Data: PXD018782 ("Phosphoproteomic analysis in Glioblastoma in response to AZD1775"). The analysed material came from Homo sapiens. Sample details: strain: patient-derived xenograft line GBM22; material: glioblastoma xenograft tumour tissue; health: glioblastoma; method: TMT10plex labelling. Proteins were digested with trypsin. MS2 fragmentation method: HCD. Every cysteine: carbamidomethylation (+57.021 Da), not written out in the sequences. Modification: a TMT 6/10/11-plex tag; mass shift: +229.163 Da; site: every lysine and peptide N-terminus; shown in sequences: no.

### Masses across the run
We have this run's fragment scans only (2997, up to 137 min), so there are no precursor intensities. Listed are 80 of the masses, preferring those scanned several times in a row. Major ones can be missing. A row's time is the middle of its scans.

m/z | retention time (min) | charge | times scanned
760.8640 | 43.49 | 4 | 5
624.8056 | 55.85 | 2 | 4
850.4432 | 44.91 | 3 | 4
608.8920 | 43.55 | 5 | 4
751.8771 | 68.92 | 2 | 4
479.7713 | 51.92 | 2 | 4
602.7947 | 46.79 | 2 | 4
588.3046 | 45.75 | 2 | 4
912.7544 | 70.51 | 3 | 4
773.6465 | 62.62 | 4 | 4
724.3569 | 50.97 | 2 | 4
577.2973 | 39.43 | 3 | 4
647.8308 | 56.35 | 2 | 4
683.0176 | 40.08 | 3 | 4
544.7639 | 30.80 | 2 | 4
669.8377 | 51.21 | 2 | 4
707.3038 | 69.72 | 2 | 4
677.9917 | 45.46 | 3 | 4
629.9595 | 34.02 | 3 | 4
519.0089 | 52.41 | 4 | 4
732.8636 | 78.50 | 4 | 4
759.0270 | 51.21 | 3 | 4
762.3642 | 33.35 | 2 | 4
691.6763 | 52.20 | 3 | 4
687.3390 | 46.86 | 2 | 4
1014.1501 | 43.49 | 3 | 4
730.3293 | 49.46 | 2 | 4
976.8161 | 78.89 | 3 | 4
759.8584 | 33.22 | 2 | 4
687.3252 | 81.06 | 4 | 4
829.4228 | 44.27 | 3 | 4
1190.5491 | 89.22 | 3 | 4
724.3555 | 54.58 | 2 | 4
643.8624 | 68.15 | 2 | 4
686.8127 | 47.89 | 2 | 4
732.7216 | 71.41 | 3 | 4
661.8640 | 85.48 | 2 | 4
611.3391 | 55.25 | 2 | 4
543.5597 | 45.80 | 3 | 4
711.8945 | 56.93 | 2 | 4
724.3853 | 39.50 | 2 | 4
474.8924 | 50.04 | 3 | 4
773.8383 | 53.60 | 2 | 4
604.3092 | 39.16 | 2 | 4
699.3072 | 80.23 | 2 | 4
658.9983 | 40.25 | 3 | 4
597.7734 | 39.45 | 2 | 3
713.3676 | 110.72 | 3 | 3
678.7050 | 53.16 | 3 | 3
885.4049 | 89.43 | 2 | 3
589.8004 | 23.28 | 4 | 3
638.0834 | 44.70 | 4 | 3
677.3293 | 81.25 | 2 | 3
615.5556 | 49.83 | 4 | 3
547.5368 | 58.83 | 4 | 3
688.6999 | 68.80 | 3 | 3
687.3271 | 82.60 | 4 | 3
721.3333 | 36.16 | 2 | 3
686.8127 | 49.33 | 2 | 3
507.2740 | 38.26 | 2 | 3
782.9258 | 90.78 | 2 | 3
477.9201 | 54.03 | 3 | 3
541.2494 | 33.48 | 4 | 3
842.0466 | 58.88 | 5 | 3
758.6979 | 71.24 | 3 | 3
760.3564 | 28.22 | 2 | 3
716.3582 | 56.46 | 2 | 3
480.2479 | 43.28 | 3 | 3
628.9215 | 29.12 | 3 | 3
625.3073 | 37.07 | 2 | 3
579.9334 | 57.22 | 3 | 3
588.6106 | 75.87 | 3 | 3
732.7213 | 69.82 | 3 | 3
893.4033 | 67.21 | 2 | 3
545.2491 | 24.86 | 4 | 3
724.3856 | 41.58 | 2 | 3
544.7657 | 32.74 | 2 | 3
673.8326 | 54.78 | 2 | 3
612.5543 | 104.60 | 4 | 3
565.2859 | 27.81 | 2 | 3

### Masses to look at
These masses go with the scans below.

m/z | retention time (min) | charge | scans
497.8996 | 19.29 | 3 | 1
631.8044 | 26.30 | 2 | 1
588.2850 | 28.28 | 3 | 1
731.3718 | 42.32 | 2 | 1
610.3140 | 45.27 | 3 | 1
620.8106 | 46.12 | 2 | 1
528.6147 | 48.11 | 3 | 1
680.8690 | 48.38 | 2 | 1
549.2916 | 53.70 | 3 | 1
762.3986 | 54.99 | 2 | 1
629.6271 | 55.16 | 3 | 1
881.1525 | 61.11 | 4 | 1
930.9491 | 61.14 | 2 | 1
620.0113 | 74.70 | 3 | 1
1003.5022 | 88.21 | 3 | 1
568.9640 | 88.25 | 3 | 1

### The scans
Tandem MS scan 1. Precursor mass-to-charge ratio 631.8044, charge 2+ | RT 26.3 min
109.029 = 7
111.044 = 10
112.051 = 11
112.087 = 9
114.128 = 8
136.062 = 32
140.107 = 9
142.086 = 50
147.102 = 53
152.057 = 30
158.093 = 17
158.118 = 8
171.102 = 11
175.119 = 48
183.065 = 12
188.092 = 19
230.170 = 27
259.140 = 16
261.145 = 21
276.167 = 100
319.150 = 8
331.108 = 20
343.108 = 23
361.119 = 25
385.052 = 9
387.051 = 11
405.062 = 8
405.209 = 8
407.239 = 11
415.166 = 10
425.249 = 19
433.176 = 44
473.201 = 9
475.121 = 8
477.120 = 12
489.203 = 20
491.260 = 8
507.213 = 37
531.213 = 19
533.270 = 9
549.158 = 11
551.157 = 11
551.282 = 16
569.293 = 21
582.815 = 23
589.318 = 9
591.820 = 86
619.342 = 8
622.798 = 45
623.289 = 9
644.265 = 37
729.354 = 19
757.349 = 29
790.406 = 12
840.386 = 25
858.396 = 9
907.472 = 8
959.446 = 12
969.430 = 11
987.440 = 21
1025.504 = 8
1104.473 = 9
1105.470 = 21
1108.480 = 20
Interpretation: Y(ph)GNLTETR, probability 99%
Ion assignments:
109.029 = 7 [unassigned]
111.044 = 10 [unassigned]
112.051 = 11 [unassigned]
112.087 = 9 [imm. R-NH3]
114.128 = 8 [unassigned]
136.062 = 32 [unassigned]
140.107 = 9 [unassigned]
142.086 = 50 [unassigned]
147.102 = 53 [unassigned]
152.057 = 30 [unassigned]
158.093 = 17 [y(1)-NH3]
158.118 = 8 [unassigned]
171.102 = 11 [unassigned]
175.119 = 48 [y(1)]
183.065 = 12 [unassigned]
188.092 = 19 [unassigned]
230.170 = 27 [whole tag]
259.140 = 16 [y(2)-NH3]
261.145 = 21 [unassigned]
276.167 = 100 [y(2)]
319.150 = 8 [unassigned]
331.108 = 20 [unassigned]
343.108 = 23 [unassigned]
361.119 = 25 [unassigned]
385.052 = 9 [unassigned]
387.051 = 11 [unassigned]
405.062 = 8 [unassigned]
405.209 = 8 [y(3)]
407.239 = 11 [unassigned]
415.166 = 10 [unassigned]
425.249 = 19 [unassigned]
433.176 = 44 [unassigned]
473.201 = 9 [b(1)]
475.121 = 8 [unassigned]
477.120 = 12 [unassigned]
489.203 = 20 [unassigned]
491.260 = 8 [unassigned]
507.213 = 37 [unassigned]
531.213 = 19 [unassigned]
533.270 = 9 [unassigned]
549.158 = 11 [unassigned]
551.157 = 11 [unassigned]
551.282 = 16 [unassigned]
569.293 = 21 [unassigned]
582.815 = 23 [precursor-H3PO4 2+]
589.318 = 9 [unassigned]
591.820 = 86 [unassigned]
619.342 = 8 [y(5)]
622.798 = 45 [precursor-H2O 2+]
623.289 = 9 [precursor-NH3 2+]
644.265 = 37 [b(3)]
729.354 = 19 [a(4)]
757.349 = 29 [b(4)]
790.406 = 12 [y(7)]
840.386 = 25 [b(5)-H2O]
858.396 = 9 [b(5)]
907.472 = 8 [unassigned]
959.446 = 12 [a(6)]
969.430 = 11 [b(6)-H2O]
987.440 = 21 [b(6)]
1025.504 = 8 [unassigned]
1104.473 = 9 [unassigned]
1105.470 = 21 [unassigned]
1108.480 = 20 [unassigned]

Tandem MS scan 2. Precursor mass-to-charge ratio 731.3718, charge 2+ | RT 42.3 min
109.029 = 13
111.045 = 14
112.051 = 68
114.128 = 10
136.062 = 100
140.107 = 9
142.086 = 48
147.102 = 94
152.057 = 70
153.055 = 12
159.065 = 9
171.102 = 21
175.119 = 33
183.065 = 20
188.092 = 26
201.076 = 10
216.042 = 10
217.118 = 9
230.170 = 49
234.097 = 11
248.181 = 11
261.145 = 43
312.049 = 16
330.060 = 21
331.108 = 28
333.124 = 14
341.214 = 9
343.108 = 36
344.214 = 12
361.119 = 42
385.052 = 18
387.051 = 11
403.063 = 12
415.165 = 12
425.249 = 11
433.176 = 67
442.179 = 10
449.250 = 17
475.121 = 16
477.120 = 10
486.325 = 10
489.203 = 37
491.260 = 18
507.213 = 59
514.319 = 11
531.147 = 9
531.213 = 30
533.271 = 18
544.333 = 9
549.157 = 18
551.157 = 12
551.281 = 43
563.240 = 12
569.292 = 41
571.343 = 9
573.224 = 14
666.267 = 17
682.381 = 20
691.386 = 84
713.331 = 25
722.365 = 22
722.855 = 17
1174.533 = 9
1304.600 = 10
Interpretation: NGLTSTY(ph)AGIR, probability 75%; alternatively NGLTS(ph)TYAGIR, probability 5%; alternatively NGLT(ph)STYAGIR, probability 5%
Ion assignments, assuming the first:
109.029 = 13 [unassigned]
111.045 = 14 [unassigned]
112.051 = 68 [unassigned]
114.128 = 10 [unassigned]
136.062 = 100 [unassigned]
140.107 = 9 [unassigned]
142.086 = 48 [unassigned]
147.102 = 94 [unassigned]
152.057 = 70 [unassigned]
153.055 = 12 [unassigned]
159.065 = 9 [unassigned]
171.102 = 21 [unassigned]
175.119 = 33 [y(1)]
183.065 = 20 [unassigned]
188.092 = 26 [unassigned]
201.076 = 10 [unassigned]
216.042 = 10 [imm. Y(ph)]
217.118 = 9 [unassigned]
230.170 = 49 [whole tag]
234.097 = 11 [unassigned]
248.181 = 11 [unassigned]
261.145 = 43 [unassigned]
312.049 = 16 [unassigned]
330.060 = 21 [unassigned]
331.108 = 28 [unassigned]
333.124 = 14 [unassigned]
341.214 = 9 [unassigned]
343.108 = 36 [unassigned]
344.214 = 12 [b(1)]
361.119 = 42 [unassigned]
385.052 = 18 [unassigned]
387.051 = 11 [unassigned]
403.063 = 12 [unassigned]
415.165 = 12 [unassigned]
425.249 = 11 [unassigned]
433.176 = 67 [unassigned]
442.179 = 10 [unassigned]
449.250 = 17 [unassigned]
475.121 = 16 [unassigned]
477.120 = 10 [unassigned]
486.325 = 10 [a(3)]
489.203 = 37 [unassigned]
491.260 = 18 [unassigned]
507.213 = 59 [unassigned]
514.319 = 11 [b(3)]
531.147 = 9 [unassigned]
531.213 = 30 [unassigned]
533.271 = 18 [unassigned]
544.333 = 9 [unassigned]
549.157 = 18 [unassigned]
551.157 = 12 [unassigned]
551.281 = 43 [unassigned]
563.240 = 12 [unassigned]
569.292 = 41 [unassigned]
571.343 = 9 [unassigned]
573.224 = 14 [unassigned]
666.267 = 17 [unassigned]
682.381 = 20 [precursor-H3PO4 2+]
691.386 = 84 [unassigned]
713.331 = 25 [unassigned]
722.365 = 22 [precursor-H2O 2+]
722.855 = 17 [precursor-NH3 2+]
1174.533 = 9 [b(9)]
1304.600 = 10 [unassigned]

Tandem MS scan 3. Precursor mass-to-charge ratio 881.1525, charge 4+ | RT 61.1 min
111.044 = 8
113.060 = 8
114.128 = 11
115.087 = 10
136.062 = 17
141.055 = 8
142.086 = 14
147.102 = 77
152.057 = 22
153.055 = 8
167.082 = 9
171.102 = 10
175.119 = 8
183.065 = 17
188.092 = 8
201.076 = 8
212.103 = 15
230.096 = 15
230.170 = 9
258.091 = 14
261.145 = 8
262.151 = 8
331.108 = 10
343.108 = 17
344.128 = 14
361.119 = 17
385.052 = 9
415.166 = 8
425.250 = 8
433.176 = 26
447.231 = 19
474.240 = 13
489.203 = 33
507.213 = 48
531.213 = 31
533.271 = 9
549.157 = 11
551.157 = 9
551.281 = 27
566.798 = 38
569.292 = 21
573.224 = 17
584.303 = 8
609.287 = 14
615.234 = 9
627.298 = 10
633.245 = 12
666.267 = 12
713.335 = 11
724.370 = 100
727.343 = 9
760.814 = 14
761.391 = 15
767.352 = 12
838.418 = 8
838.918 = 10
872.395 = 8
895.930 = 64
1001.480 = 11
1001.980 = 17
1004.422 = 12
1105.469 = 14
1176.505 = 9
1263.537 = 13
Interpretation: EDGKEDISDPMDPNPCSATY(ph)SNLGQSR, probability 99%
Ion assignments:
111.044 = 8 [unassigned]
113.060 = 8 [unassigned]
114.128 = 11 [unassigned]
115.087 = 10 [unassigned]
136.062 = 17 [unassigned]
141.055 = 8 [unassigned]
142.086 = 14 [unassigned]
147.102 = 77 [unassigned]
152.057 = 22 [unassigned]
153.055 = 8 [unassigned]
167.082 = 9 [unassigned]
171.102 = 10 [unassigned]
175.119 = 8 [y(1)]
183.065 = 17 [unassigned]
188.092 = 8 [unassigned]
201.076 = 8 [unassigned]
212.103 = 15 [unassigned]
230.096 = 15 [unassigned]
230.170 = 9 [whole tag]
258.091 = 14 [unassigned]
261.145 = 8 [unassigned]
262.151 = 8 [y(2)]
331.108 = 10 [unassigned]
343.108 = 17 [unassigned]
344.128 = 14 [int. DPM]
361.119 = 17 [unassigned]
385.052 = 9 [unassigned]
415.166 = 8 [unassigned]
425.250 = 8 [unassigned]
433.176 = 26 [unassigned]
447.231 = 19 [y(4)]
474.240 = 13 [b(2)]
489.203 = 33 [unassigned]
507.213 = 48 [unassigned]
531.213 = 31 [unassigned]
533.271 = 9 [unassigned]
549.157 = 11 [unassigned]
551.157 = 9 [unassigned]
551.281 = 27 [unassigned]
566.798 = 38 [b(6) 2+]
569.292 = 21 [unassigned]
573.224 = 17 [unassigned]
584.303 = 8 [unassigned]
609.287 = 14 [unassigned]
615.234 = 9 [unassigned]
627.298 = 10 [unassigned]
633.245 = 12 [unassigned]
666.267 = 12 [unassigned]
713.335 = 11 [unassigned]
724.370 = 100 [b(9) 2+]
727.343 = 9 [unassigned]
760.814 = 14 [y(13) 2+]
761.391 = 15 [y(7)]
767.352 = 12 [unassigned]
838.418 = 8 [b(11) 2+]
838.918 = 10 [b(11) 2+ M+1]
872.395 = 8 [unassigned]
895.930 = 64 [b(12) 2+]
1001.480 = 11 [b(14) 2+]
1001.980 = 17 [b(14) 2+ M+1]
1004.422 = 12 [y(8)]
1105.469 = 14 [y(9)]
1176.505 = 9 [y(10)]
1263.537 = 13 [y(11)]

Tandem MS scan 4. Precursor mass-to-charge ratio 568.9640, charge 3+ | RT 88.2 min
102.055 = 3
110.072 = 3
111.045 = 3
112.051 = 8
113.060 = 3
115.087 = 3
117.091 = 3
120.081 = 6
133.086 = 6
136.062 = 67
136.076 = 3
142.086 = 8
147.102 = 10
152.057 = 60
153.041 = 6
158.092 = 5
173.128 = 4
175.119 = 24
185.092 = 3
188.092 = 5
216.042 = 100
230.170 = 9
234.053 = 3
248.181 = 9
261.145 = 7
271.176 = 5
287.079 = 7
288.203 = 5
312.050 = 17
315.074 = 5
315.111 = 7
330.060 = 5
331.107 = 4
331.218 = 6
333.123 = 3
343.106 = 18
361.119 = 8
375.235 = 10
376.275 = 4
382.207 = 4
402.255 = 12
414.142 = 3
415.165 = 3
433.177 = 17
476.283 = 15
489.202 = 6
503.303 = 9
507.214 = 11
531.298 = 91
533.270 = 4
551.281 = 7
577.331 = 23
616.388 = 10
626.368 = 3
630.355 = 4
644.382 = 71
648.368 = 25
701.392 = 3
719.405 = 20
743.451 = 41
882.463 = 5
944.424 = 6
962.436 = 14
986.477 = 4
Interpretation: TAEIVY(ph)AATTSLR, probability 99%
Ion assignments:
102.055 = 3 [imm. E]
110.072 = 3 [unassigned]
111.045 = 3 [unassigned]
112.051 = 8 [unassigned]
113.060 = 3 [unassigned]
115.087 = 3 [unassigned]
117.091 = 3 [unassigned]
120.081 = 6 [unassigned]
133.086 = 6 [unassigned]
136.062 = 67 [unassigned]
136.076 = 3 [imm. Y]
142.086 = 8 [unassigned]
147.102 = 10 [unassigned]
152.057 = 60 [unassigned]
153.041 = 6 [unassigned]
158.092 = 5 [y(1)-NH3]
173.128 = 4 [unassigned]
175.119 = 24 [y(1)]
185.092 = 3 [unassigned]
188.092 = 5 [unassigned]
216.042 = 100 [imm. Y(ph)]
230.170 = 9 [whole tag]
234.053 = 3 [unassigned]
248.181 = 9 [unassigned]
261.145 = 7 [unassigned]
271.176 = 5 [y(2)-NH3]
287.079 = 7 [int. Y(ph)A-CO]
288.203 = 5 [y(2)]
312.050 = 17 [unassigned]
315.074 = 5 [int. Y(ph)A]
315.111 = 7 [int. VY(ph)-CO]
330.060 = 5 [unassigned]
331.107 = 4 [unassigned]
331.218 = 6 [b(1)]
333.123 = 3 [unassigned]
343.106 = 18 [int. VY(ph)]
361.119 = 8 [unassigned]
375.235 = 10 [y(3)]
376.275 = 4 [unassigned]
382.207 = 4 [unassigned]
402.255 = 12 [b(2)]
414.142 = 3 [int. VY(ph)A]
415.165 = 3 [unassigned]
433.177 = 17 [unassigned]
476.283 = 15 [y(4)]
489.202 = 6 [unassigned]
503.303 = 9 [a(3)]
507.214 = 11 [unassigned]
531.298 = 91 [b(3)]
533.270 = 4 [unassigned]
551.281 = 7 [unassigned]
577.331 = 23 [y(5)]
616.388 = 10 [a(4)]
626.368 = 3 [b(4)-H2O]
630.355 = 4 [y(6)-H2O]
644.382 = 71 [b(4)]
648.368 = 25 [y(6)]
701.392 = 3 [y(7)-H2O]
719.405 = 20 [y(7)]
743.451 = 41 [b(5)]
882.463 = 5 [unassigned]
944.424 = 6 [y(8)-H2O]
962.436 = 14 [y(8)]
986.477 = 4 [b(6)]

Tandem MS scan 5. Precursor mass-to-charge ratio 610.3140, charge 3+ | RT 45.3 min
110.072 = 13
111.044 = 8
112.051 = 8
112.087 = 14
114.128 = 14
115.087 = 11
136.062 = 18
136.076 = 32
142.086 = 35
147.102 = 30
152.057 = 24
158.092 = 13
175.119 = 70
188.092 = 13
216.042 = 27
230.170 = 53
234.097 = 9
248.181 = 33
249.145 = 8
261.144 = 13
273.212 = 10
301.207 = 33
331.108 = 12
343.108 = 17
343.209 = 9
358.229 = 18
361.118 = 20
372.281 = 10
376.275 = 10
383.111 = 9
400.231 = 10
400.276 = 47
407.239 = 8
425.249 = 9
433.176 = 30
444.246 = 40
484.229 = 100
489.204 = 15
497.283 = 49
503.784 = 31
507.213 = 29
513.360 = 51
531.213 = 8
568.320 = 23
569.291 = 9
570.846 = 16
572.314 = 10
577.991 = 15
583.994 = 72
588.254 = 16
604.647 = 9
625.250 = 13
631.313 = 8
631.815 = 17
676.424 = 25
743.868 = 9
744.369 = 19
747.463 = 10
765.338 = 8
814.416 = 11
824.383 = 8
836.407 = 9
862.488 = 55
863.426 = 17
Interpretation: AVLYADY(ph)RAPGPAR, probability 99%
Ion assignments:
110.072 = 13 [unassigned]
111.044 = 8 [unassigned]
112.051 = 8 [unassigned]
112.087 = 14 [imm. R-NH3]
114.128 = 14 [unassigned]
115.087 = 11 [unassigned]
136.062 = 18 [unassigned]
136.076 = 32 [imm. Y]
142.086 = 35 [unassigned]
147.102 = 30 [unassigned]
152.057 = 24 [unassigned]
158.092 = 13 [y(1)-NH3]
175.119 = 70 [y(1)]
188.092 = 13 [unassigned]
216.042 = 27 [imm. Y(ph)]
230.170 = 53 [whole tag]
234.097 = 9 [unassigned]
248.181 = 33 [unassigned]
249.145 = 8 [y(5) 2+]
261.144 = 13 [unassigned]
273.212 = 10 [a(1)]
301.207 = 33 [b(1)]
331.108 = 12 [unassigned]
343.108 = 17 [unassigned]
343.209 = 9 [y(3)]
358.229 = 18 [unassigned]
361.118 = 20 [unassigned]
372.281 = 10 [a(2)]
376.275 = 10 [unassigned]
383.111 = 9 [unassigned]
400.231 = 10 [y(4)]
400.276 = 47 [b(2)]
407.239 = 8 [unassigned]
425.249 = 9 [unassigned]
433.176 = 30 [unassigned]
444.246 = 40 [unassigned]
484.229 = 100 [y(8) 2+]
489.204 = 15 [unassigned]
497.283 = 49 [y(5)]
503.784 = 31 [unassigned]
507.213 = 29 [unassigned]
513.360 = 51 [b(3)]
531.213 = 8 [unassigned]
568.320 = 23 [y(6)]
569.291 = 9 [unassigned]
570.846 = 16 [unassigned]
572.314 = 10 [unassigned]
577.991 = 15 [unassigned]
583.994 = 72 [unassigned]
588.254 = 16 [unassigned]
604.647 = 9 [unassigned]
625.250 = 13 [unassigned]
631.313 = 8 [b(8) 2+]
631.815 = 17 [unassigned]
676.424 = 25 [b(4)]
743.868 = 9 [b(11) 2+]
744.369 = 19 [unassigned]
747.463 = 10 [b(5)]
765.338 = 8 [unassigned]
814.416 = 11 [unassigned]
824.383 = 8 [unassigned]
836.407 = 9 [unassigned]
862.488 = 55 [b(6)]
863.426 = 17 [unassigned]

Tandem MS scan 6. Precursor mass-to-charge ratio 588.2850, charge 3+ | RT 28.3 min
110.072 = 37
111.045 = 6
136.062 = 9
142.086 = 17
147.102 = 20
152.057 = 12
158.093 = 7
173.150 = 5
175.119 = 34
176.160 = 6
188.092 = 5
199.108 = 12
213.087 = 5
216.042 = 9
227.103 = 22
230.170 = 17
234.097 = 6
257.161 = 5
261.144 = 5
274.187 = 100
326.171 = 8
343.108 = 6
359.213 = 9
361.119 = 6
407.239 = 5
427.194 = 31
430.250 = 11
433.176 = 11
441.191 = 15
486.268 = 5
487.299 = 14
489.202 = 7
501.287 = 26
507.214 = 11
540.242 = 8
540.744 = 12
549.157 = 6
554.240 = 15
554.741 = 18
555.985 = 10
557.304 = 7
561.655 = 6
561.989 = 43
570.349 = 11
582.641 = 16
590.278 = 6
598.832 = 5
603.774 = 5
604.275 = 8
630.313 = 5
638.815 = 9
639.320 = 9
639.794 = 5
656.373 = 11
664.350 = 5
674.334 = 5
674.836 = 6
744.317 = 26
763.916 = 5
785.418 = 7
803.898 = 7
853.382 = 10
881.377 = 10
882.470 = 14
Interpretation: EAAY(ph)HPEVAPDVR, probability 99%
Ion assignments:
110.072 = 37 [imm. H]
111.045 = 6 [unassigned]
136.062 = 9 [unassigned]
142.086 = 17 [unassigned]
147.102 = 20 [unassigned]
152.057 = 12 [unassigned]
158.093 = 7 [y(1)-NH3]
173.150 = 5 [unassigned]
175.119 = 34 [y(1)]
176.160 = 6 [unassigned]
188.092 = 5 [unassigned]
199.108 = 12 [int. PE-CO]
213.087 = 5 [int. PD]
216.042 = 9 [imm. Y(ph)]
227.103 = 22 [int. PE]
230.170 = 17 [whole tag]
234.097 = 6 [unassigned]
257.161 = 5 [y(2)-NH3]
261.144 = 5 [unassigned]
274.187 = 100 [y(2)]
326.171 = 8 [int. PEV]
343.108 = 6 [unassigned]
359.213 = 9 [b(1)]
361.119 = 6 [unassigned]
407.239 = 5 [unassigned]
427.194 = 31 [unassigned]
430.250 = 11 [b(2)]
433.176 = 11 [unassigned]
441.191 = 15 [b(5) 2+]
486.268 = 5 [y(4)]
487.299 = 14 [unassigned]
489.202 = 7 [unassigned]
501.287 = 26 [b(3)]
507.214 = 11 [unassigned]
540.242 = 8 [unassigned]
540.744 = 12 [unassigned]
549.157 = 6 [unassigned]
554.240 = 15 [b(7) 2+]
554.741 = 18 [b(7) 2+ M+1]
555.985 = 10 [unassigned]
557.304 = 7 [y(5)]
561.655 = 6 [unassigned]
561.989 = 43 [unassigned]
570.349 = 11 [unassigned]
582.641 = 16 [unassigned]
590.278 = 6 [unassigned]
598.832 = 5 [unassigned]
603.774 = 5 [b(8) 2+]
604.275 = 8 [unassigned]
630.313 = 5 [unassigned]
638.815 = 9 [unassigned]
639.320 = 9 [unassigned]
639.794 = 5 [unassigned]
656.373 = 11 [y(6)]
664.350 = 5 [unassigned]
674.334 = 5 [unassigned]
674.836 = 6 [unassigned]
744.317 = 26 [b(4)]
763.916 = 5 [unassigned]
785.418 = 7 [y(7)]
803.898 = 7 [unassigned]
853.382 = 10 [a(5)]
881.377 = 10 [b(5)]
882.470 = 14 [y(8)]

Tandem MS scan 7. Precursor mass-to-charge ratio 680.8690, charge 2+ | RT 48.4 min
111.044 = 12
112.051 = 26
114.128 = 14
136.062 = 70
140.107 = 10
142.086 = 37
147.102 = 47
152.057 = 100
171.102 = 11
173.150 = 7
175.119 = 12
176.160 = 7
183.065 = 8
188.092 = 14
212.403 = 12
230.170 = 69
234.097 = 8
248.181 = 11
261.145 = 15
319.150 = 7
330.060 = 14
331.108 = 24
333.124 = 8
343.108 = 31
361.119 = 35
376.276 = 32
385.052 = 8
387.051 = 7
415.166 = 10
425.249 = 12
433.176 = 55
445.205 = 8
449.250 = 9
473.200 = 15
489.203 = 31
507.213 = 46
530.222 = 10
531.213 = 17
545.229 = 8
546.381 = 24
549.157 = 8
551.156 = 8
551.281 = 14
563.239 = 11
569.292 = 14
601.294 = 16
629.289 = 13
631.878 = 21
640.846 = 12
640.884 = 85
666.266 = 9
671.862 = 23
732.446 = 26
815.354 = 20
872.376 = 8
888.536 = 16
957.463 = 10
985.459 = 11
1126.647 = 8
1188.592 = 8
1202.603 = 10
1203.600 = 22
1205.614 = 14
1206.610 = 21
Interpretation: Y(ph)GVGEGLK, probability 99%
Ion assignments:
111.044 = 12 [unassigned]
112.051 = 26 [unassigned]
114.128 = 14 [unassigned]
136.062 = 70 [unassigned]
140.107 = 10 [unassigned]
142.086 = 37 [unassigned]
147.102 = 47 [unassigned]
152.057 = 100 [unassigned]
171.102 = 11 [unassigned]
173.150 = 7 [unassigned]
175.119 = 12 [unassigned]
176.160 = 7 [unassigned]
183.065 = 8 [unassigned]
188.092 = 14 [unassigned]
212.403 = 12 [unassigned]
230.170 = 69 [whole tag]
234.097 = 8 [unassigned]
248.181 = 11 [unassigned]
261.145 = 15 [unassigned]
319.150 = 7 [unassigned]
330.060 = 14 [unassigned]
331.108 = 24 [unassigned]
333.124 = 8 [unassigned]
343.108 = 31 [unassigned]
361.119 = 35 [unassigned]
376.276 = 32 [y(1)]
385.052 = 8 [unassigned]
387.051 = 7 [unassigned]
415.166 = 10 [unassigned]
425.249 = 12 [unassigned]
433.176 = 55 [unassigned]
445.205 = 8 [a(1)]
449.250 = 9 [unassigned]
473.200 = 15 [b(1)]
489.203 = 31 [unassigned]
507.213 = 46 [unassigned]
530.222 = 10 [b(2)]
531.213 = 17 [unassigned]
545.229 = 8 [unassigned]
546.381 = 24 [y(3)]
549.157 = 8 [unassigned]
551.156 = 8 [unassigned]
551.281 = 14 [unassigned]
563.239 = 11 [unassigned]
569.292 = 14 [unassigned]
601.294 = 16 [a(3)]
629.289 = 13 [b(3)]
631.878 = 21 [precursor-H3PO4 2+]
640.846 = 12 [unassigned]
640.884 = 85 [unassigned]
666.266 = 9 [unassigned]
671.862 = 23 [precursor-H2O 2+]
732.446 = 26 [y(5)]
815.354 = 20 [b(5)]
872.376 = 8 [b(6)]
888.536 = 16 [y(7)]
957.463 = 10 [a(7)]
985.459 = 11 [b(7)]
1126.647 = 8 [unassigned]
1188.592 = 8 [unassigned]
1202.603 = 10 [unassigned]
1203.600 = 22 [unassigned]
1205.614 = 14 [unassigned]
1206.610 = 21 [unassigned]

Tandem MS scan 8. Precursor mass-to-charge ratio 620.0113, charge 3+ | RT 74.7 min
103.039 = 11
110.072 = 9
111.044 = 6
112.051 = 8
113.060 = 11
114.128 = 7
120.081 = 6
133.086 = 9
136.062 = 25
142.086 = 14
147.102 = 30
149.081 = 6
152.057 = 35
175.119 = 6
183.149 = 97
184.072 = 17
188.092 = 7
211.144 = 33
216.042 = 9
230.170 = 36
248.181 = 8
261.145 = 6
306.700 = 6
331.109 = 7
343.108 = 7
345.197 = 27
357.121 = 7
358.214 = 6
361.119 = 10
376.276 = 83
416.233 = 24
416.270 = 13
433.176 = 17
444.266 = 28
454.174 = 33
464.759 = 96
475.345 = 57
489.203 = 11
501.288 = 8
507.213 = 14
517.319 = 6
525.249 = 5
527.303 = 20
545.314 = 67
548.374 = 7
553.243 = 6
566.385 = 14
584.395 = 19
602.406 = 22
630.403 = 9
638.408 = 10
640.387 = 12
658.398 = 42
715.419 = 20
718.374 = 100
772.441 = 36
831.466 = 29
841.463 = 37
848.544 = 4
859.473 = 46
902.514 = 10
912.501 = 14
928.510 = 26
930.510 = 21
Interpretation: DVTIGGSAPIY(ph)VK, probability 99%
Ion assignments:
103.039 = 11 [unassigned]
110.072 = 9 [unassigned]
111.044 = 6 [unassigned]
112.051 = 8 [unassigned]
113.060 = 11 [unassigned]
114.128 = 7 [unassigned]
120.081 = 6 [unassigned]
133.086 = 9 [unassigned]
136.062 = 25 [unassigned]
142.086 = 14 [unassigned]
147.102 = 30 [unassigned]
149.081 = 6 [unassigned]
152.057 = 35 [unassigned]
175.119 = 6 [unassigned]
183.149 = 97 [int. PI-CO]
184.072 = 17 [unassigned]
188.092 = 7 [unassigned]
211.144 = 33 [int. PI]
216.042 = 9 [imm. Y(ph)]
230.170 = 36 [whole tag]
248.181 = 8 [unassigned]
261.145 = 6 [unassigned]
306.700 = 6 [unassigned]
331.109 = 7 [unassigned]
343.108 = 7 [int. Y(ph)V]
345.197 = 27 [b(1)]
357.121 = 7 [int. IY(ph)]
358.214 = 6 [unassigned]
361.119 = 10 [unassigned]
376.276 = 83 [y(1)]
416.233 = 24 [y(4) 2+]
416.270 = 13 [a(2)]
433.176 = 17 [unassigned]
444.266 = 28 [b(2)]
454.174 = 33 [int. PIY(ph)]
464.759 = 96 [y(5) 2+]
475.345 = 57 [y(2)]
489.203 = 11 [unassigned]
501.288 = 8 [unassigned]
507.213 = 14 [unassigned]
517.319 = 6 [a(3)]
525.249 = 5 [unassigned]
527.303 = 20 [b(3)-H2O]
545.314 = 67 [b(3)]
548.374 = 7 [unassigned]
553.243 = 6 [int. PIY(ph)V]
566.385 = 14 [unassigned]
584.395 = 19 [unassigned]
602.406 = 22 [unassigned]
630.403 = 9 [a(4)]
638.408 = 10 [unassigned]
640.387 = 12 [b(4)-H2O]
658.398 = 42 [b(4)]
715.419 = 20 [b(5)]
718.374 = 100 [y(3)]
772.441 = 36 [b(6)]
831.466 = 29 [y(4)]
841.463 = 37 [b(7)-H2O]
848.544 = 4 [unassigned]
859.473 = 46 [b(7)]
902.514 = 10 [a(8)]
912.501 = 14 [b(8)-H2O]
928.510 = 26 [y(5)]
930.510 = 21 [b(8)]

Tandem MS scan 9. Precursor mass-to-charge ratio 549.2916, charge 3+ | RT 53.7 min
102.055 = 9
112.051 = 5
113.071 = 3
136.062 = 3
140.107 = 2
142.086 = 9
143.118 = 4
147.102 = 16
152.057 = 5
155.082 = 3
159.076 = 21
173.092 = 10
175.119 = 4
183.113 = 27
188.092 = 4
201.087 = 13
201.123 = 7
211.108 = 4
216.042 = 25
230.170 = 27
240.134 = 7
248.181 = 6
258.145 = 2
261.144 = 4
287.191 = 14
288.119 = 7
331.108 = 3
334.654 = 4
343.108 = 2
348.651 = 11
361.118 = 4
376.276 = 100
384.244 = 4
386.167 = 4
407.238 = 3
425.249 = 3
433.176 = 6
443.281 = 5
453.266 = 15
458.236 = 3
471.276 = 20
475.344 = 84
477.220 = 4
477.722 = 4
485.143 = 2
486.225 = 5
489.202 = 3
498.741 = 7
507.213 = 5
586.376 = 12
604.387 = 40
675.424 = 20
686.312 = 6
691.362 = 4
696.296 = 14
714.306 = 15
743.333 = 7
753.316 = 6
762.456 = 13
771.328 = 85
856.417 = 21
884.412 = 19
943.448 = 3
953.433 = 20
Interpretation: GPSY(ph)GLSAEVK, probability 99%
Ion assignments:
102.055 = 9 [imm. E]
112.051 = 5 [unassigned]
113.071 = 3 [unassigned]
136.062 = 3 [unassigned]
140.107 = 2 [unassigned]
142.086 = 9 [unassigned]
143.118 = 4 [unassigned]
147.102 = 16 [unassigned]
152.057 = 5 [unassigned]
155.082 = 3 [unassigned]
159.076 = 21 [int. SA]
173.092 = 10 [int. AE-CO]
175.119 = 4 [unassigned]
183.113 = 27 [int. LS-H2O]
188.092 = 4 [unassigned]
201.087 = 13 [int. AE]
201.123 = 7 [int. LS]
211.108 = 4 [unassigned]
216.042 = 25 [imm. Y(ph)]
230.170 = 27 [whole tag]
240.134 = 7 [int. GLS-H2O]
248.181 = 6 [unassigned]
258.145 = 2 [int. GLS]
261.144 = 4 [unassigned]
287.191 = 14 [b(1)]
288.119 = 7 [int. SAE]
331.108 = 3 [unassigned]
334.654 = 4 [unassigned]
343.108 = 2 [unassigned]
348.651 = 11 [unassigned]
361.118 = 4 [unassigned]
376.276 = 100 [y(1)]
384.244 = 4 [b(2)]
386.167 = 4 [unassigned]
407.238 = 3 [unassigned]
425.249 = 3 [unassigned]
433.176 = 6 [unassigned]
443.281 = 5 [a(3)]
453.266 = 15 [b(3)-H2O]
458.236 = 3 [unassigned]
471.276 = 20 [b(3)]
475.344 = 84 [y(2)]
477.220 = 4 [unassigned]
477.722 = 4 [unassigned]
485.143 = 2 [int. PSY(ph)G]
486.225 = 5 [unassigned]
489.202 = 3 [unassigned]
498.741 = 7 [unassigned]
507.213 = 5 [unassigned]
586.376 = 12 [y(3)-H2O]
604.387 = 40 [y(3)]
675.424 = 20 [y(4)]
686.312 = 6 [a(4)]
691.362 = 4 [unassigned]
696.296 = 14 [b(4)-H2O]
714.306 = 15 [b(4)]
743.333 = 7 [a(5)]
753.316 = 6 [b(5)-H2O]
762.456 = 13 [y(5)]
771.328 = 85 [b(5)]
856.417 = 21 [a(6)]
884.412 = 19 [b(6)]
943.448 = 3 [unassigned]
953.433 = 20 [b(7)-H2O]

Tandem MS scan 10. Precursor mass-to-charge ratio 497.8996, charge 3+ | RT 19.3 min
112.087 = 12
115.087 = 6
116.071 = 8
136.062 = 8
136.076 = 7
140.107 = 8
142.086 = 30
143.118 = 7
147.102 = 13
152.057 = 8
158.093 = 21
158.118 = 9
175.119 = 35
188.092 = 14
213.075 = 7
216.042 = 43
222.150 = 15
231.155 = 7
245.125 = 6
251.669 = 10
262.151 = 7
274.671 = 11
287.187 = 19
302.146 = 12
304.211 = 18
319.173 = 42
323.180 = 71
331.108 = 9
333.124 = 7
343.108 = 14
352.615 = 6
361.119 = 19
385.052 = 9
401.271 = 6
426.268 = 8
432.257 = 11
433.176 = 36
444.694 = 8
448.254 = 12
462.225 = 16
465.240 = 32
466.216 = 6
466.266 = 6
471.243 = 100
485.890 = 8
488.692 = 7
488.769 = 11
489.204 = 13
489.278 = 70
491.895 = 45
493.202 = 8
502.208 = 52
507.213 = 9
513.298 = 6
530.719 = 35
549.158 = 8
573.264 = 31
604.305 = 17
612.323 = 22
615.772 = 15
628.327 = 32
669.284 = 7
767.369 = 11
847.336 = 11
Interpretation: GRSDY(ph)DGIGSR, probability 99%
Ion assignments:
112.087 = 12 [imm. R-NH3]
115.087 = 6 [unassigned]
116.071 = 8 [unassigned]
136.062 = 8 [unassigned]
136.076 = 7 [imm. Y]
140.107 = 8 [unassigned]
142.086 = 30 [unassigned]
143.118 = 7 [unassigned]
147.102 = 13 [unassigned]
152.057 = 8 [unassigned]
158.093 = 21 [y(1)-NH3]
158.118 = 9 [unassigned]
175.119 = 35 [y(1)]
188.092 = 14 [unassigned]
213.075 = 7 [unassigned]
216.042 = 43 [imm. Y(ph)]
222.150 = 15 [b(2) 2+]
231.155 = 7 [unassigned]
245.125 = 6 [y(2)-NH3]
251.669 = 10 [unassigned]
262.151 = 7 [y(2)]
274.671 = 11 [unassigned]
287.187 = 19 [unassigned]
302.146 = 12 [y(3)-NH3]
304.211 = 18 [unassigned]
319.173 = 42 [y(3)]
323.180 = 71 [b(4) 2+]
331.108 = 9 [unassigned]
333.124 = 7 [unassigned]
343.108 = 14 [unassigned]
352.615 = 6 [unassigned]
361.119 = 19 [unassigned]
385.052 = 9 [unassigned]
401.271 = 6 [unassigned]
426.268 = 8 [b(2)-NH3]
432.257 = 11 [y(4)]
433.176 = 36 [unassigned]
444.694 = 8 [b(5) 2+]
448.254 = 12 [unassigned]
462.225 = 16 [unassigned]
465.240 = 32 [precursor-H3PO4 3+]
466.216 = 6 [unassigned]
466.266 = 6 [unassigned]
471.243 = 100 [unassigned]
485.890 = 8 [unassigned]
488.692 = 7 [unassigned]
488.769 = 11 [unassigned]
489.204 = 13 [unassigned]
489.278 = 70 [y(5)]
491.895 = 45 [precursor-H2O 3+]
493.202 = 8 [b(6)-H2O 2+]
502.208 = 52 [b(6) 2+]
507.213 = 9 [unassigned]
513.298 = 6 [b(3)-NH3]
530.719 = 35 [b(7) 2+]
549.158 = 8 [unassigned]
573.264 = 31 [unassigned]
604.305 = 17 [y(6)]
612.323 = 22 [unassigned]
615.772 = 15 [b(9) 2+]
628.327 = 32 [b(4)-NH3]
669.284 = 7 [unassigned]
767.369 = 11 [unassigned]
847.336 = 11 [y(7)]

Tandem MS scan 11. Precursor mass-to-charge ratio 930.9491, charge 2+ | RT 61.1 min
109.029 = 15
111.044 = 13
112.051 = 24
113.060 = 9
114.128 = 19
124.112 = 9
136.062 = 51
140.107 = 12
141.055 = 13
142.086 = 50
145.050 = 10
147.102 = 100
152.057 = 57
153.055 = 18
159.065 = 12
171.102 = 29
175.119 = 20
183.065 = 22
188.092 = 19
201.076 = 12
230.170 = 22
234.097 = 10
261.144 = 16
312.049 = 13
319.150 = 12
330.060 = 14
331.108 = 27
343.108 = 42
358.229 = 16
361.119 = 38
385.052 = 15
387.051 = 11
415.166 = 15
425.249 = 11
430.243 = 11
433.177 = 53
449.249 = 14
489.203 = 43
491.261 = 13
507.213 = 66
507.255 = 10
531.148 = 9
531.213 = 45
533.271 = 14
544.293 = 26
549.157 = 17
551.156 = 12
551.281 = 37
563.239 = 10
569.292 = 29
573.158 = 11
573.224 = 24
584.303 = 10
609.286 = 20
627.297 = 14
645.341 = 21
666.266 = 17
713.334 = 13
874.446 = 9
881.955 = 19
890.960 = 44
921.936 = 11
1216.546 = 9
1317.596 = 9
Interpretation: QADTTQY(ph)VPMLER, probability 90%
Ion assignments:
109.029 = 15 [unassigned]
111.044 = 13 [unassigned]
112.051 = 24 [unassigned]
113.060 = 9 [unassigned]
114.128 = 19 [unassigned]
124.112 = 9 [unassigned]
136.062 = 51 [unassigned]
140.107 = 12 [unassigned]
141.055 = 13 [unassigned]
142.086 = 50 [unassigned]
145.050 = 10 [unassigned]
147.102 = 100 [unassigned]
152.057 = 57 [unassigned]
153.055 = 18 [unassigned]
159.065 = 12 [unassigned]
171.102 = 29 [unassigned]
175.119 = 20 [y(1)]
183.065 = 22 [unassigned]
188.092 = 19 [unassigned]
201.076 = 12 [unassigned]
230.170 = 22 [whole tag]
234.097 = 10 [unassigned]
261.144 = 16 [unassigned]
312.049 = 13 [unassigned]
319.150 = 12 [unassigned]
330.060 = 14 [unassigned]
331.108 = 27 [unassigned]
343.108 = 42 [unassigned]
358.229 = 16 [b(1)]
361.119 = 38 [unassigned]
385.052 = 15 [unassigned]
387.051 = 11 [unassigned]
415.166 = 15 [unassigned]
425.249 = 11 [unassigned]
430.243 = 11 [unassigned]
433.177 = 53 [unassigned]
449.249 = 14 [unassigned]
489.203 = 43 [unassigned]
491.261 = 13 [unassigned]
507.213 = 66 [unassigned]
507.255 = 10 [unassigned]
531.148 = 9 [unassigned]
531.213 = 45 [unassigned]
533.271 = 14 [unassigned]
544.293 = 26 [b(3)]
549.157 = 17 [unassigned]
551.156 = 12 [unassigned]
551.281 = 37 [unassigned]
563.239 = 10 [unassigned]
569.292 = 29 [unassigned]
573.158 = 11 [unassigned]
573.224 = 24 [unassigned]
584.303 = 10 [unassigned]
609.286 = 20 [unassigned]
627.297 = 14 [unassigned]
645.341 = 21 [b(4)]
666.266 = 17 [unassigned]
713.334 = 13 [unassigned]
874.446 = 9 [b(6)]
881.955 = 19 [precursor-H3PO4 2+]
890.960 = 44 [unassigned]
921.936 = 11 [precursor-H2O 2+]
1216.546 = 9 [b(8)]
1317.596 = 9 [y(10)]

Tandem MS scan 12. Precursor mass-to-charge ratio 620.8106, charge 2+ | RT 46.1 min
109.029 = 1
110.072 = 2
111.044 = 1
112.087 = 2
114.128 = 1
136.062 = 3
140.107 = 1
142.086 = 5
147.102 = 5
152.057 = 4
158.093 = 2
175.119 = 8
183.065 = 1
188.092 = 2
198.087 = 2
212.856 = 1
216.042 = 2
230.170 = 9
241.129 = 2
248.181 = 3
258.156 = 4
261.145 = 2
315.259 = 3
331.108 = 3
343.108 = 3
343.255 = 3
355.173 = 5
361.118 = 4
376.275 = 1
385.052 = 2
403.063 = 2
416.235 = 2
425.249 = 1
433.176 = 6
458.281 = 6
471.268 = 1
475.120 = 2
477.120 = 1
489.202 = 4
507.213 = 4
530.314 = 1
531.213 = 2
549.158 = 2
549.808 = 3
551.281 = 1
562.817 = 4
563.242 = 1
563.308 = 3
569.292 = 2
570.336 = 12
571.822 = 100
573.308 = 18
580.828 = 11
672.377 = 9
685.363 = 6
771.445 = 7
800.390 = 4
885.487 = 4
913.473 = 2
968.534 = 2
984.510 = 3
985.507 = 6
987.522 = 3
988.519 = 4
Interpretation: IDDVVNT(ph)R, probability 99%
Ion assignments:
109.029 = 1 [unassigned]
110.072 = 2 [unassigned]
111.044 = 1 [unassigned]
112.087 = 2 [imm. R-NH3]
114.128 = 1 [unassigned]
136.062 = 3 [unassigned]
140.107 = 1 [unassigned]
142.086 = 5 [unassigned]
147.102 = 5 [unassigned]
152.057 = 4 [unassigned]
158.093 = 2 [y(1)-NH3]
175.119 = 8 [y(1)]
183.065 = 1 [unassigned]
188.092 = 2 [unassigned]
198.087 = 2 [unassigned]
212.856 = 1 [unassigned]
216.042 = 2 [unassigned]
230.170 = 9 [whole tag]
241.129 = 2 [unassigned]
248.181 = 3 [unassigned]
258.156 = 4 [y(2)-H3PO4]
261.145 = 2 [unassigned]
315.259 = 3 [a(1)]
331.108 = 3 [unassigned]
343.108 = 3 [unassigned]
343.255 = 3 [b(1)]
355.173 = 5 [unassigned]
361.118 = 4 [unassigned]
376.275 = 1 [unassigned]
385.052 = 2 [unassigned]
403.063 = 2 [unassigned]
416.235 = 2 [unassigned]
425.249 = 1 [unassigned]
433.176 = 6 [unassigned]
458.281 = 6 [b(2)]
471.268 = 1 [y(4)-H3PO4]
475.120 = 2 [unassigned]
477.120 = 1 [unassigned]
489.202 = 4 [unassigned]
507.213 = 4 [unassigned]
530.314 = 1 [unassigned]
531.213 = 2 [unassigned]
549.158 = 2 [unassigned]
549.808 = 3 [unassigned]
551.281 = 1 [unassigned]
562.817 = 4 [unassigned]
563.242 = 1 [unassigned]
563.308 = 3 [unassigned]
569.292 = 2 [unassigned]
570.336 = 12 [y(5)-H3PO4]
571.822 = 100 [precursor-H3PO4 2+]
573.308 = 18 [b(3)]
580.828 = 11 [unassigned]
672.377 = 9 [b(4)]
685.363 = 6 [y(6)-H3PO4]
771.445 = 7 [b(5)]
800.390 = 4 [y(7)-H3PO4]
885.487 = 4 [b(6)]
913.473 = 2 [unassigned]
968.534 = 2 [b(7)-H3PO4]
984.510 = 3 [unassigned]
985.507 = 6 [unassigned]
987.522 = 3 [unassigned]
988.519 = 4 [unassigned]

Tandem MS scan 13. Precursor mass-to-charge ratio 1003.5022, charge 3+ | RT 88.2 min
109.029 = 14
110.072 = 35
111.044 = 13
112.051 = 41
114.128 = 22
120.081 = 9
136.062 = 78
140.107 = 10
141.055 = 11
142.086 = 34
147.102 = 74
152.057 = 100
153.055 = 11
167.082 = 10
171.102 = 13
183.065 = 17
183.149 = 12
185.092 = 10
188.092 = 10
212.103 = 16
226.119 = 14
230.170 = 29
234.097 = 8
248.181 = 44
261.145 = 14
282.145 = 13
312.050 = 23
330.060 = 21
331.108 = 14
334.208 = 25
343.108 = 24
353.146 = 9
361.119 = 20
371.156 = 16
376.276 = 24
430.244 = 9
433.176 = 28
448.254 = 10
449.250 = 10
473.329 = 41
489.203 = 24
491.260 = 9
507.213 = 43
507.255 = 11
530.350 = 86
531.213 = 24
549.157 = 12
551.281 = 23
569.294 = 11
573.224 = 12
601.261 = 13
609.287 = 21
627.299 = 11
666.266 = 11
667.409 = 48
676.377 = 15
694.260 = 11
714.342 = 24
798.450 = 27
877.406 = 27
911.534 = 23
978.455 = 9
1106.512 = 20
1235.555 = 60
Interpretation: Y(ph)QLYTGAEPTTSEFTVLMHGPK, probability 98%
Ion assignments:
109.029 = 14 [unassigned]
110.072 = 35 [imm. H]
111.044 = 13 [unassigned]
112.051 = 41 [unassigned]
114.128 = 22 [unassigned]
120.081 = 9 [imm. F]
136.062 = 78 [unassigned]
140.107 = 10 [unassigned]
141.055 = 11 [unassigned]
142.086 = 34 [unassigned]
147.102 = 74 [unassigned]
152.057 = 100 [unassigned]
153.055 = 11 [unassigned]
167.082 = 10 [unassigned]
171.102 = 13 [unassigned]
183.065 = 17 [unassigned]
183.149 = 12 [unassigned]
185.092 = 10 [unassigned]
188.092 = 10 [unassigned]
212.103 = 16 [unassigned]
226.119 = 14 [unassigned]
230.170 = 29 [whole tag]
234.097 = 8 [unassigned]
248.181 = 44 [unassigned]
261.145 = 14 [unassigned]
282.145 = 13 [unassigned]
312.050 = 23 [unassigned]
330.060 = 21 [unassigned]
331.108 = 14 [unassigned]
334.208 = 25 [y(4) 2+]
343.108 = 24 [unassigned]
353.146 = 9 [unassigned]
361.119 = 20 [unassigned]
371.156 = 16 [unassigned]
376.276 = 24 [y(1)]
430.244 = 9 [unassigned]
433.176 = 28 [unassigned]
448.254 = 10 [unassigned]
449.250 = 10 [unassigned]
473.329 = 41 [y(2)]
489.203 = 24 [unassigned]
491.260 = 9 [unassigned]
507.213 = 43 [unassigned]
507.255 = 11 [unassigned]
530.350 = 86 [y(3)]
531.213 = 24 [unassigned]
549.157 = 12 [unassigned]
551.281 = 23 [unassigned]
569.294 = 11 [unassigned]
573.224 = 12 [unassigned]
601.261 = 13 [b(2)]
609.287 = 21 [unassigned]
627.299 = 11 [unassigned]
666.266 = 11 [unassigned]
667.409 = 48 [y(4)]
676.377 = 15 [unassigned]
694.260 = 11 [unassigned]
714.342 = 24 [b(3)]
798.450 = 27 [y(5)]
877.406 = 27 [b(4)]
911.534 = 23 [y(6)]
978.455 = 9 [b(5)]
1106.512 = 20 [b(7)]
1235.555 = 60 [b(8)]

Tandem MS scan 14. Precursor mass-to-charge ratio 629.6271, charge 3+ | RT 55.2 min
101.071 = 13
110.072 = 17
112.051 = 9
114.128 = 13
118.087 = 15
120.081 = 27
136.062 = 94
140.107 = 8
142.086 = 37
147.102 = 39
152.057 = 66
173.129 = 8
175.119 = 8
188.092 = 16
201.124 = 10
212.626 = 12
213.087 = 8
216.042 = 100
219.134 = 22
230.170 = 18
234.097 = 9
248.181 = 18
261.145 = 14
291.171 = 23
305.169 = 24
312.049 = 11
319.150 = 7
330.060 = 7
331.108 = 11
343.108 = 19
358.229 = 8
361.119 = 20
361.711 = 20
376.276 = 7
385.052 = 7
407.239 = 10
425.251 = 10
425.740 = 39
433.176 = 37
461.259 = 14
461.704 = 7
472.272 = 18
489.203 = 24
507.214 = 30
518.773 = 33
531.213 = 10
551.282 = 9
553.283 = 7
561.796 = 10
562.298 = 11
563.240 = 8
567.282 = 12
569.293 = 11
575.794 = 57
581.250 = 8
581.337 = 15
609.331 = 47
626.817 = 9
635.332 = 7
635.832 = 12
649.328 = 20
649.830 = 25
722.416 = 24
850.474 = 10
Interpretation: QNHLQADNFY(ph)QTV, probability 98%
Ion assignments:
101.071 = 13 [imm. Q]
110.072 = 17 [imm. H]
112.051 = 9 [unassigned]
114.128 = 13 [unassigned]
118.087 = 15 [y(1)]
120.081 = 27 [imm. F]
136.062 = 94 [unassigned]
140.107 = 8 [unassigned]
142.086 = 37 [unassigned]
147.102 = 39 [unassigned]
152.057 = 66 [unassigned]
173.129 = 8 [unassigned]
175.119 = 8 [unassigned]
188.092 = 16 [unassigned]
201.124 = 10 [y(2)-H2O]
212.626 = 12 [unassigned]
213.087 = 8 [unassigned]
216.042 = 100 [imm. Y(ph)]
219.134 = 22 [y(2)]
230.170 = 18 [whole tag]
234.097 = 9 [unassigned]
248.181 = 18 [unassigned]
261.145 = 14 [unassigned]
291.171 = 23 [unassigned]
305.169 = 24 [b(3) 2+]
312.049 = 11 [unassigned]
319.150 = 7 [unassigned]
330.060 = 7 [unassigned]
331.108 = 11 [unassigned]
343.108 = 19 [unassigned]
358.229 = 8 [b(1)]
361.119 = 20 [unassigned]
361.711 = 20 [b(4) 2+]
376.276 = 7 [unassigned]
385.052 = 7 [unassigned]
407.239 = 10 [unassigned]
425.251 = 10 [unassigned]
425.740 = 39 [b(5) 2+]
433.176 = 37 [unassigned]
461.259 = 14 [b(6) 2+]
461.704 = 7 [unassigned]
472.272 = 18 [b(2)]
489.203 = 24 [unassigned]
507.214 = 30 [unassigned]
518.773 = 33 [b(7) 2+]
531.213 = 10 [unassigned]
551.282 = 9 [unassigned]
553.283 = 7 [unassigned]
561.796 = 10 [unassigned]
562.298 = 11 [unassigned]
563.240 = 8 [unassigned]
567.282 = 12 [b(8)-NH3 2+]
569.293 = 11 [unassigned]
575.794 = 57 [b(8) 2+]
581.250 = 8 [unassigned]
581.337 = 15 [a(3)]
609.331 = 47 [b(3)]
626.817 = 9 [unassigned]
635.332 = 7 [unassigned]
635.832 = 12 [unassigned]
649.328 = 20 [b(9) 2+]
649.830 = 25 [b(9) 2+ M+1]
722.416 = 24 [b(4)]
850.474 = 10 [b(5)]

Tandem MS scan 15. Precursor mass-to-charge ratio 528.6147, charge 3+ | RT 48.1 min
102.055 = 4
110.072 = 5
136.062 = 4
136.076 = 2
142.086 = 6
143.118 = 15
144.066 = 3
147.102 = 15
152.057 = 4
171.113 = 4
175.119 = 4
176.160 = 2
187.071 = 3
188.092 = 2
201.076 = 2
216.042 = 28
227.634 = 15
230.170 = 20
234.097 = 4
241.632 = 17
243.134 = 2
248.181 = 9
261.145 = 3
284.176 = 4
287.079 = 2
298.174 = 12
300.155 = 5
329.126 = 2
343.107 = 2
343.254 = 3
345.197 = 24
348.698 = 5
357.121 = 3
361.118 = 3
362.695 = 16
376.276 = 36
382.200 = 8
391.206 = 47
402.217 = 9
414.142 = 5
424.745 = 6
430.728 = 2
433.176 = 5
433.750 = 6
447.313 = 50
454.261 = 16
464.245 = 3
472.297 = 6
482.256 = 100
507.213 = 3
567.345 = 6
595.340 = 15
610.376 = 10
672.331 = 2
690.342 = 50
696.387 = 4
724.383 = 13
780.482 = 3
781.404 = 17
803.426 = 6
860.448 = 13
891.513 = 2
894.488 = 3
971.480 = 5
Interpretation: DHLEGLY(ph)AK, probability 99%
Ion assignments:
102.055 = 4 [imm. E]
110.072 = 5 [imm. H]
136.062 = 4 [unassigned]
136.076 = 2 [imm. Y]
142.086 = 6 [unassigned]
143.118 = 15 [int. GL-CO]
144.066 = 3 [unassigned]
147.102 = 15 [unassigned]
152.057 = 4 [unassigned]
171.113 = 4 [int. GL]
175.119 = 4 [unassigned]
176.160 = 2 [unassigned]
187.071 = 3 [int. EG]
188.092 = 2 [unassigned]
201.076 = 2 [unassigned]
216.042 = 28 [imm. Y(ph)]
227.634 = 15 [unassigned]
230.170 = 20 [whole tag]
234.097 = 4 [unassigned]
241.632 = 17 [b(2) 2+]
243.134 = 2 [int. LE]
248.181 = 9 [unassigned]
261.145 = 3 [unassigned]
284.176 = 4 [unassigned]
287.079 = 2 [unassigned]
298.174 = 12 [b(3) 2+]
300.155 = 5 [int. LEG]
329.126 = 2 [int. LY(ph)-CO]
343.107 = 2 [unassigned]
343.254 = 3 [unassigned]
345.197 = 24 [b(1)]
348.698 = 5 [unassigned]
357.121 = 3 [int. LY(ph)]
361.118 = 3 [unassigned]
362.695 = 16 [b(4) 2+]
376.276 = 36 [y(1)]
382.200 = 8 [b(5)-H2O 2+]
391.206 = 47 [b(5) 2+]
402.217 = 9 [y(4) 2+]
414.142 = 5 [int. GLY(ph)]
424.745 = 6 [unassigned]
430.728 = 2 [y(5) 2+]
433.176 = 5 [unassigned]
433.750 = 6 [unassigned]
447.313 = 50 [y(2)]
454.261 = 16 [a(2)]
464.245 = 3 [b(2)-H2O]
472.297 = 6 [unassigned]
482.256 = 100 [b(2)]
507.213 = 3 [unassigned]
567.345 = 6 [a(3)]
595.340 = 15 [b(3)]
610.376 = 10 [unassigned]
672.331 = 2 [y(3)-H2O]
690.342 = 50 [y(3)]
696.387 = 4 [a(4)]
724.383 = 13 [b(4)]
780.482 = 3 [unassigned]
781.404 = 17 [b(5)]
803.426 = 6 [y(4)]
860.448 = 13 [y(5)]
891.513 = 2 [unassigned]
894.488 = 3 [b(6)]
971.480 = 5 [y(6)-H2O]

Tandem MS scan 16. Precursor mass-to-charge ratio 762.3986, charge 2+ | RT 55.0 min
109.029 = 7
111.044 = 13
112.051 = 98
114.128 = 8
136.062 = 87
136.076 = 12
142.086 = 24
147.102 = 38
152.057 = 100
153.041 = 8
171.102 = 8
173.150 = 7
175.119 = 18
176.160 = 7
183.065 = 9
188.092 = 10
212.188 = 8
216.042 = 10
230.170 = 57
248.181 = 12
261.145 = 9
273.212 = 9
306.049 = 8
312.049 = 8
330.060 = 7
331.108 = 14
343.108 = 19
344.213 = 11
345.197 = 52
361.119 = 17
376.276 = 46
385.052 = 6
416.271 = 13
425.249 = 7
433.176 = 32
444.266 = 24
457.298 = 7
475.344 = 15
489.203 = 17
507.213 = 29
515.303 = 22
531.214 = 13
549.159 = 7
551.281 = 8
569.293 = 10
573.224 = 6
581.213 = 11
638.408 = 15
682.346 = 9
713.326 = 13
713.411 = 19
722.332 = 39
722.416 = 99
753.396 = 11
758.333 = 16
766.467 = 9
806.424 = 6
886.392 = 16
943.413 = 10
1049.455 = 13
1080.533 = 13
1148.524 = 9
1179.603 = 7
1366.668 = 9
Interpretation: DVAY(ph)QYVK, probability 99%
Ion assignments:
109.029 = 7 [unassigned]
111.044 = 13 [unassigned]
112.051 = 98 [unassigned]
114.128 = 8 [unassigned]
136.062 = 87 [unassigned]
136.076 = 12 [imm. Y]
142.086 = 24 [unassigned]
147.102 = 38 [unassigned]
152.057 = 100 [unassigned]
153.041 = 8 [unassigned]
171.102 = 8 [unassigned]
173.150 = 7 [unassigned]
175.119 = 18 [unassigned]
176.160 = 7 [unassigned]
183.065 = 9 [unassigned]
188.092 = 10 [unassigned]
212.188 = 8 [unassigned]
216.042 = 10 [imm. Y(ph)]
230.170 = 57 [whole tag]
248.181 = 12 [unassigned]
261.145 = 9 [unassigned]
273.212 = 9 [unassigned]
306.049 = 8 [unassigned]
312.049 = 8 [unassigned]
330.060 = 7 [unassigned]
331.108 = 14 [unassigned]
343.108 = 19 [unassigned]
344.213 = 11 [unassigned]
345.197 = 52 [b(1)]
361.119 = 17 [unassigned]
376.276 = 46 [y(1)]
385.052 = 6 [unassigned]
416.271 = 13 [a(2)]
425.249 = 7 [unassigned]
433.176 = 32 [unassigned]
444.266 = 24 [b(2)]
457.298 = 7 [unassigned]
475.344 = 15 [y(2)]
489.203 = 17 [unassigned]
507.213 = 29 [unassigned]
515.303 = 22 [b(3)]
531.214 = 13 [unassigned]
549.159 = 7 [unassigned]
551.281 = 8 [unassigned]
569.293 = 10 [unassigned]
573.224 = 6 [unassigned]
581.213 = 11 [unassigned]
638.408 = 15 [y(3)]
682.346 = 9 [unassigned]
713.326 = 13 [unassigned]
713.411 = 19 [precursor-H3PO4 2+]
722.332 = 39 [unassigned]
722.416 = 99 [unassigned]
753.396 = 11 [precursor-H2O 2+]
758.333 = 16 [b(4)]
766.467 = 9 [y(4)]
806.424 = 6 [unassigned]
886.392 = 16 [b(5)]
943.413 = 10 [unassigned]
1049.455 = 13 [b(6)]
1080.533 = 13 [y(6)]
1148.524 = 9 [b(7)]
1179.603 = 7 [y(7)]
1366.668 = 9 [unassigned]

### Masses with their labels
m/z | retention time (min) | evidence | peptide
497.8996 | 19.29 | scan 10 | GRSDY(ph)DGIGSR
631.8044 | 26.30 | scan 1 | Y(ph)GNLTETR
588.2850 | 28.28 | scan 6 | EAAY(ph)HPEVAPDVR
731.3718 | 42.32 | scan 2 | NGLTSTY(ph)AGIR (site uncertain)
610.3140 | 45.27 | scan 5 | AVLYADY(ph)RAPGPAR
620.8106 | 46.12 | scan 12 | IDDVVNT(ph)R
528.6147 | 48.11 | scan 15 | DHLEGLY(ph)AK
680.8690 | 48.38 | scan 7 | Y(ph)GVGEGLK
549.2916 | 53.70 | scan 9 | GPSY(ph)GLSAEVK
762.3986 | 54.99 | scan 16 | DVAY(ph)QYVK
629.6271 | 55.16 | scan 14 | QNHLQADNFY(ph)QTV
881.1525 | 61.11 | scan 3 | EDGKEDISDPMDPNPCSATY(ph)SNLGQSR
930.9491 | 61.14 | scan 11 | QADTTQY(ph)VPMLER
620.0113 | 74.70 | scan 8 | DVTIGGSAPIY(ph)VK
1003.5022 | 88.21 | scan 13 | Y(ph)QLYTGAEPTTSEFTVLMHGPK
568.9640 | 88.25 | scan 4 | TAEIVY(ph)AATTSLR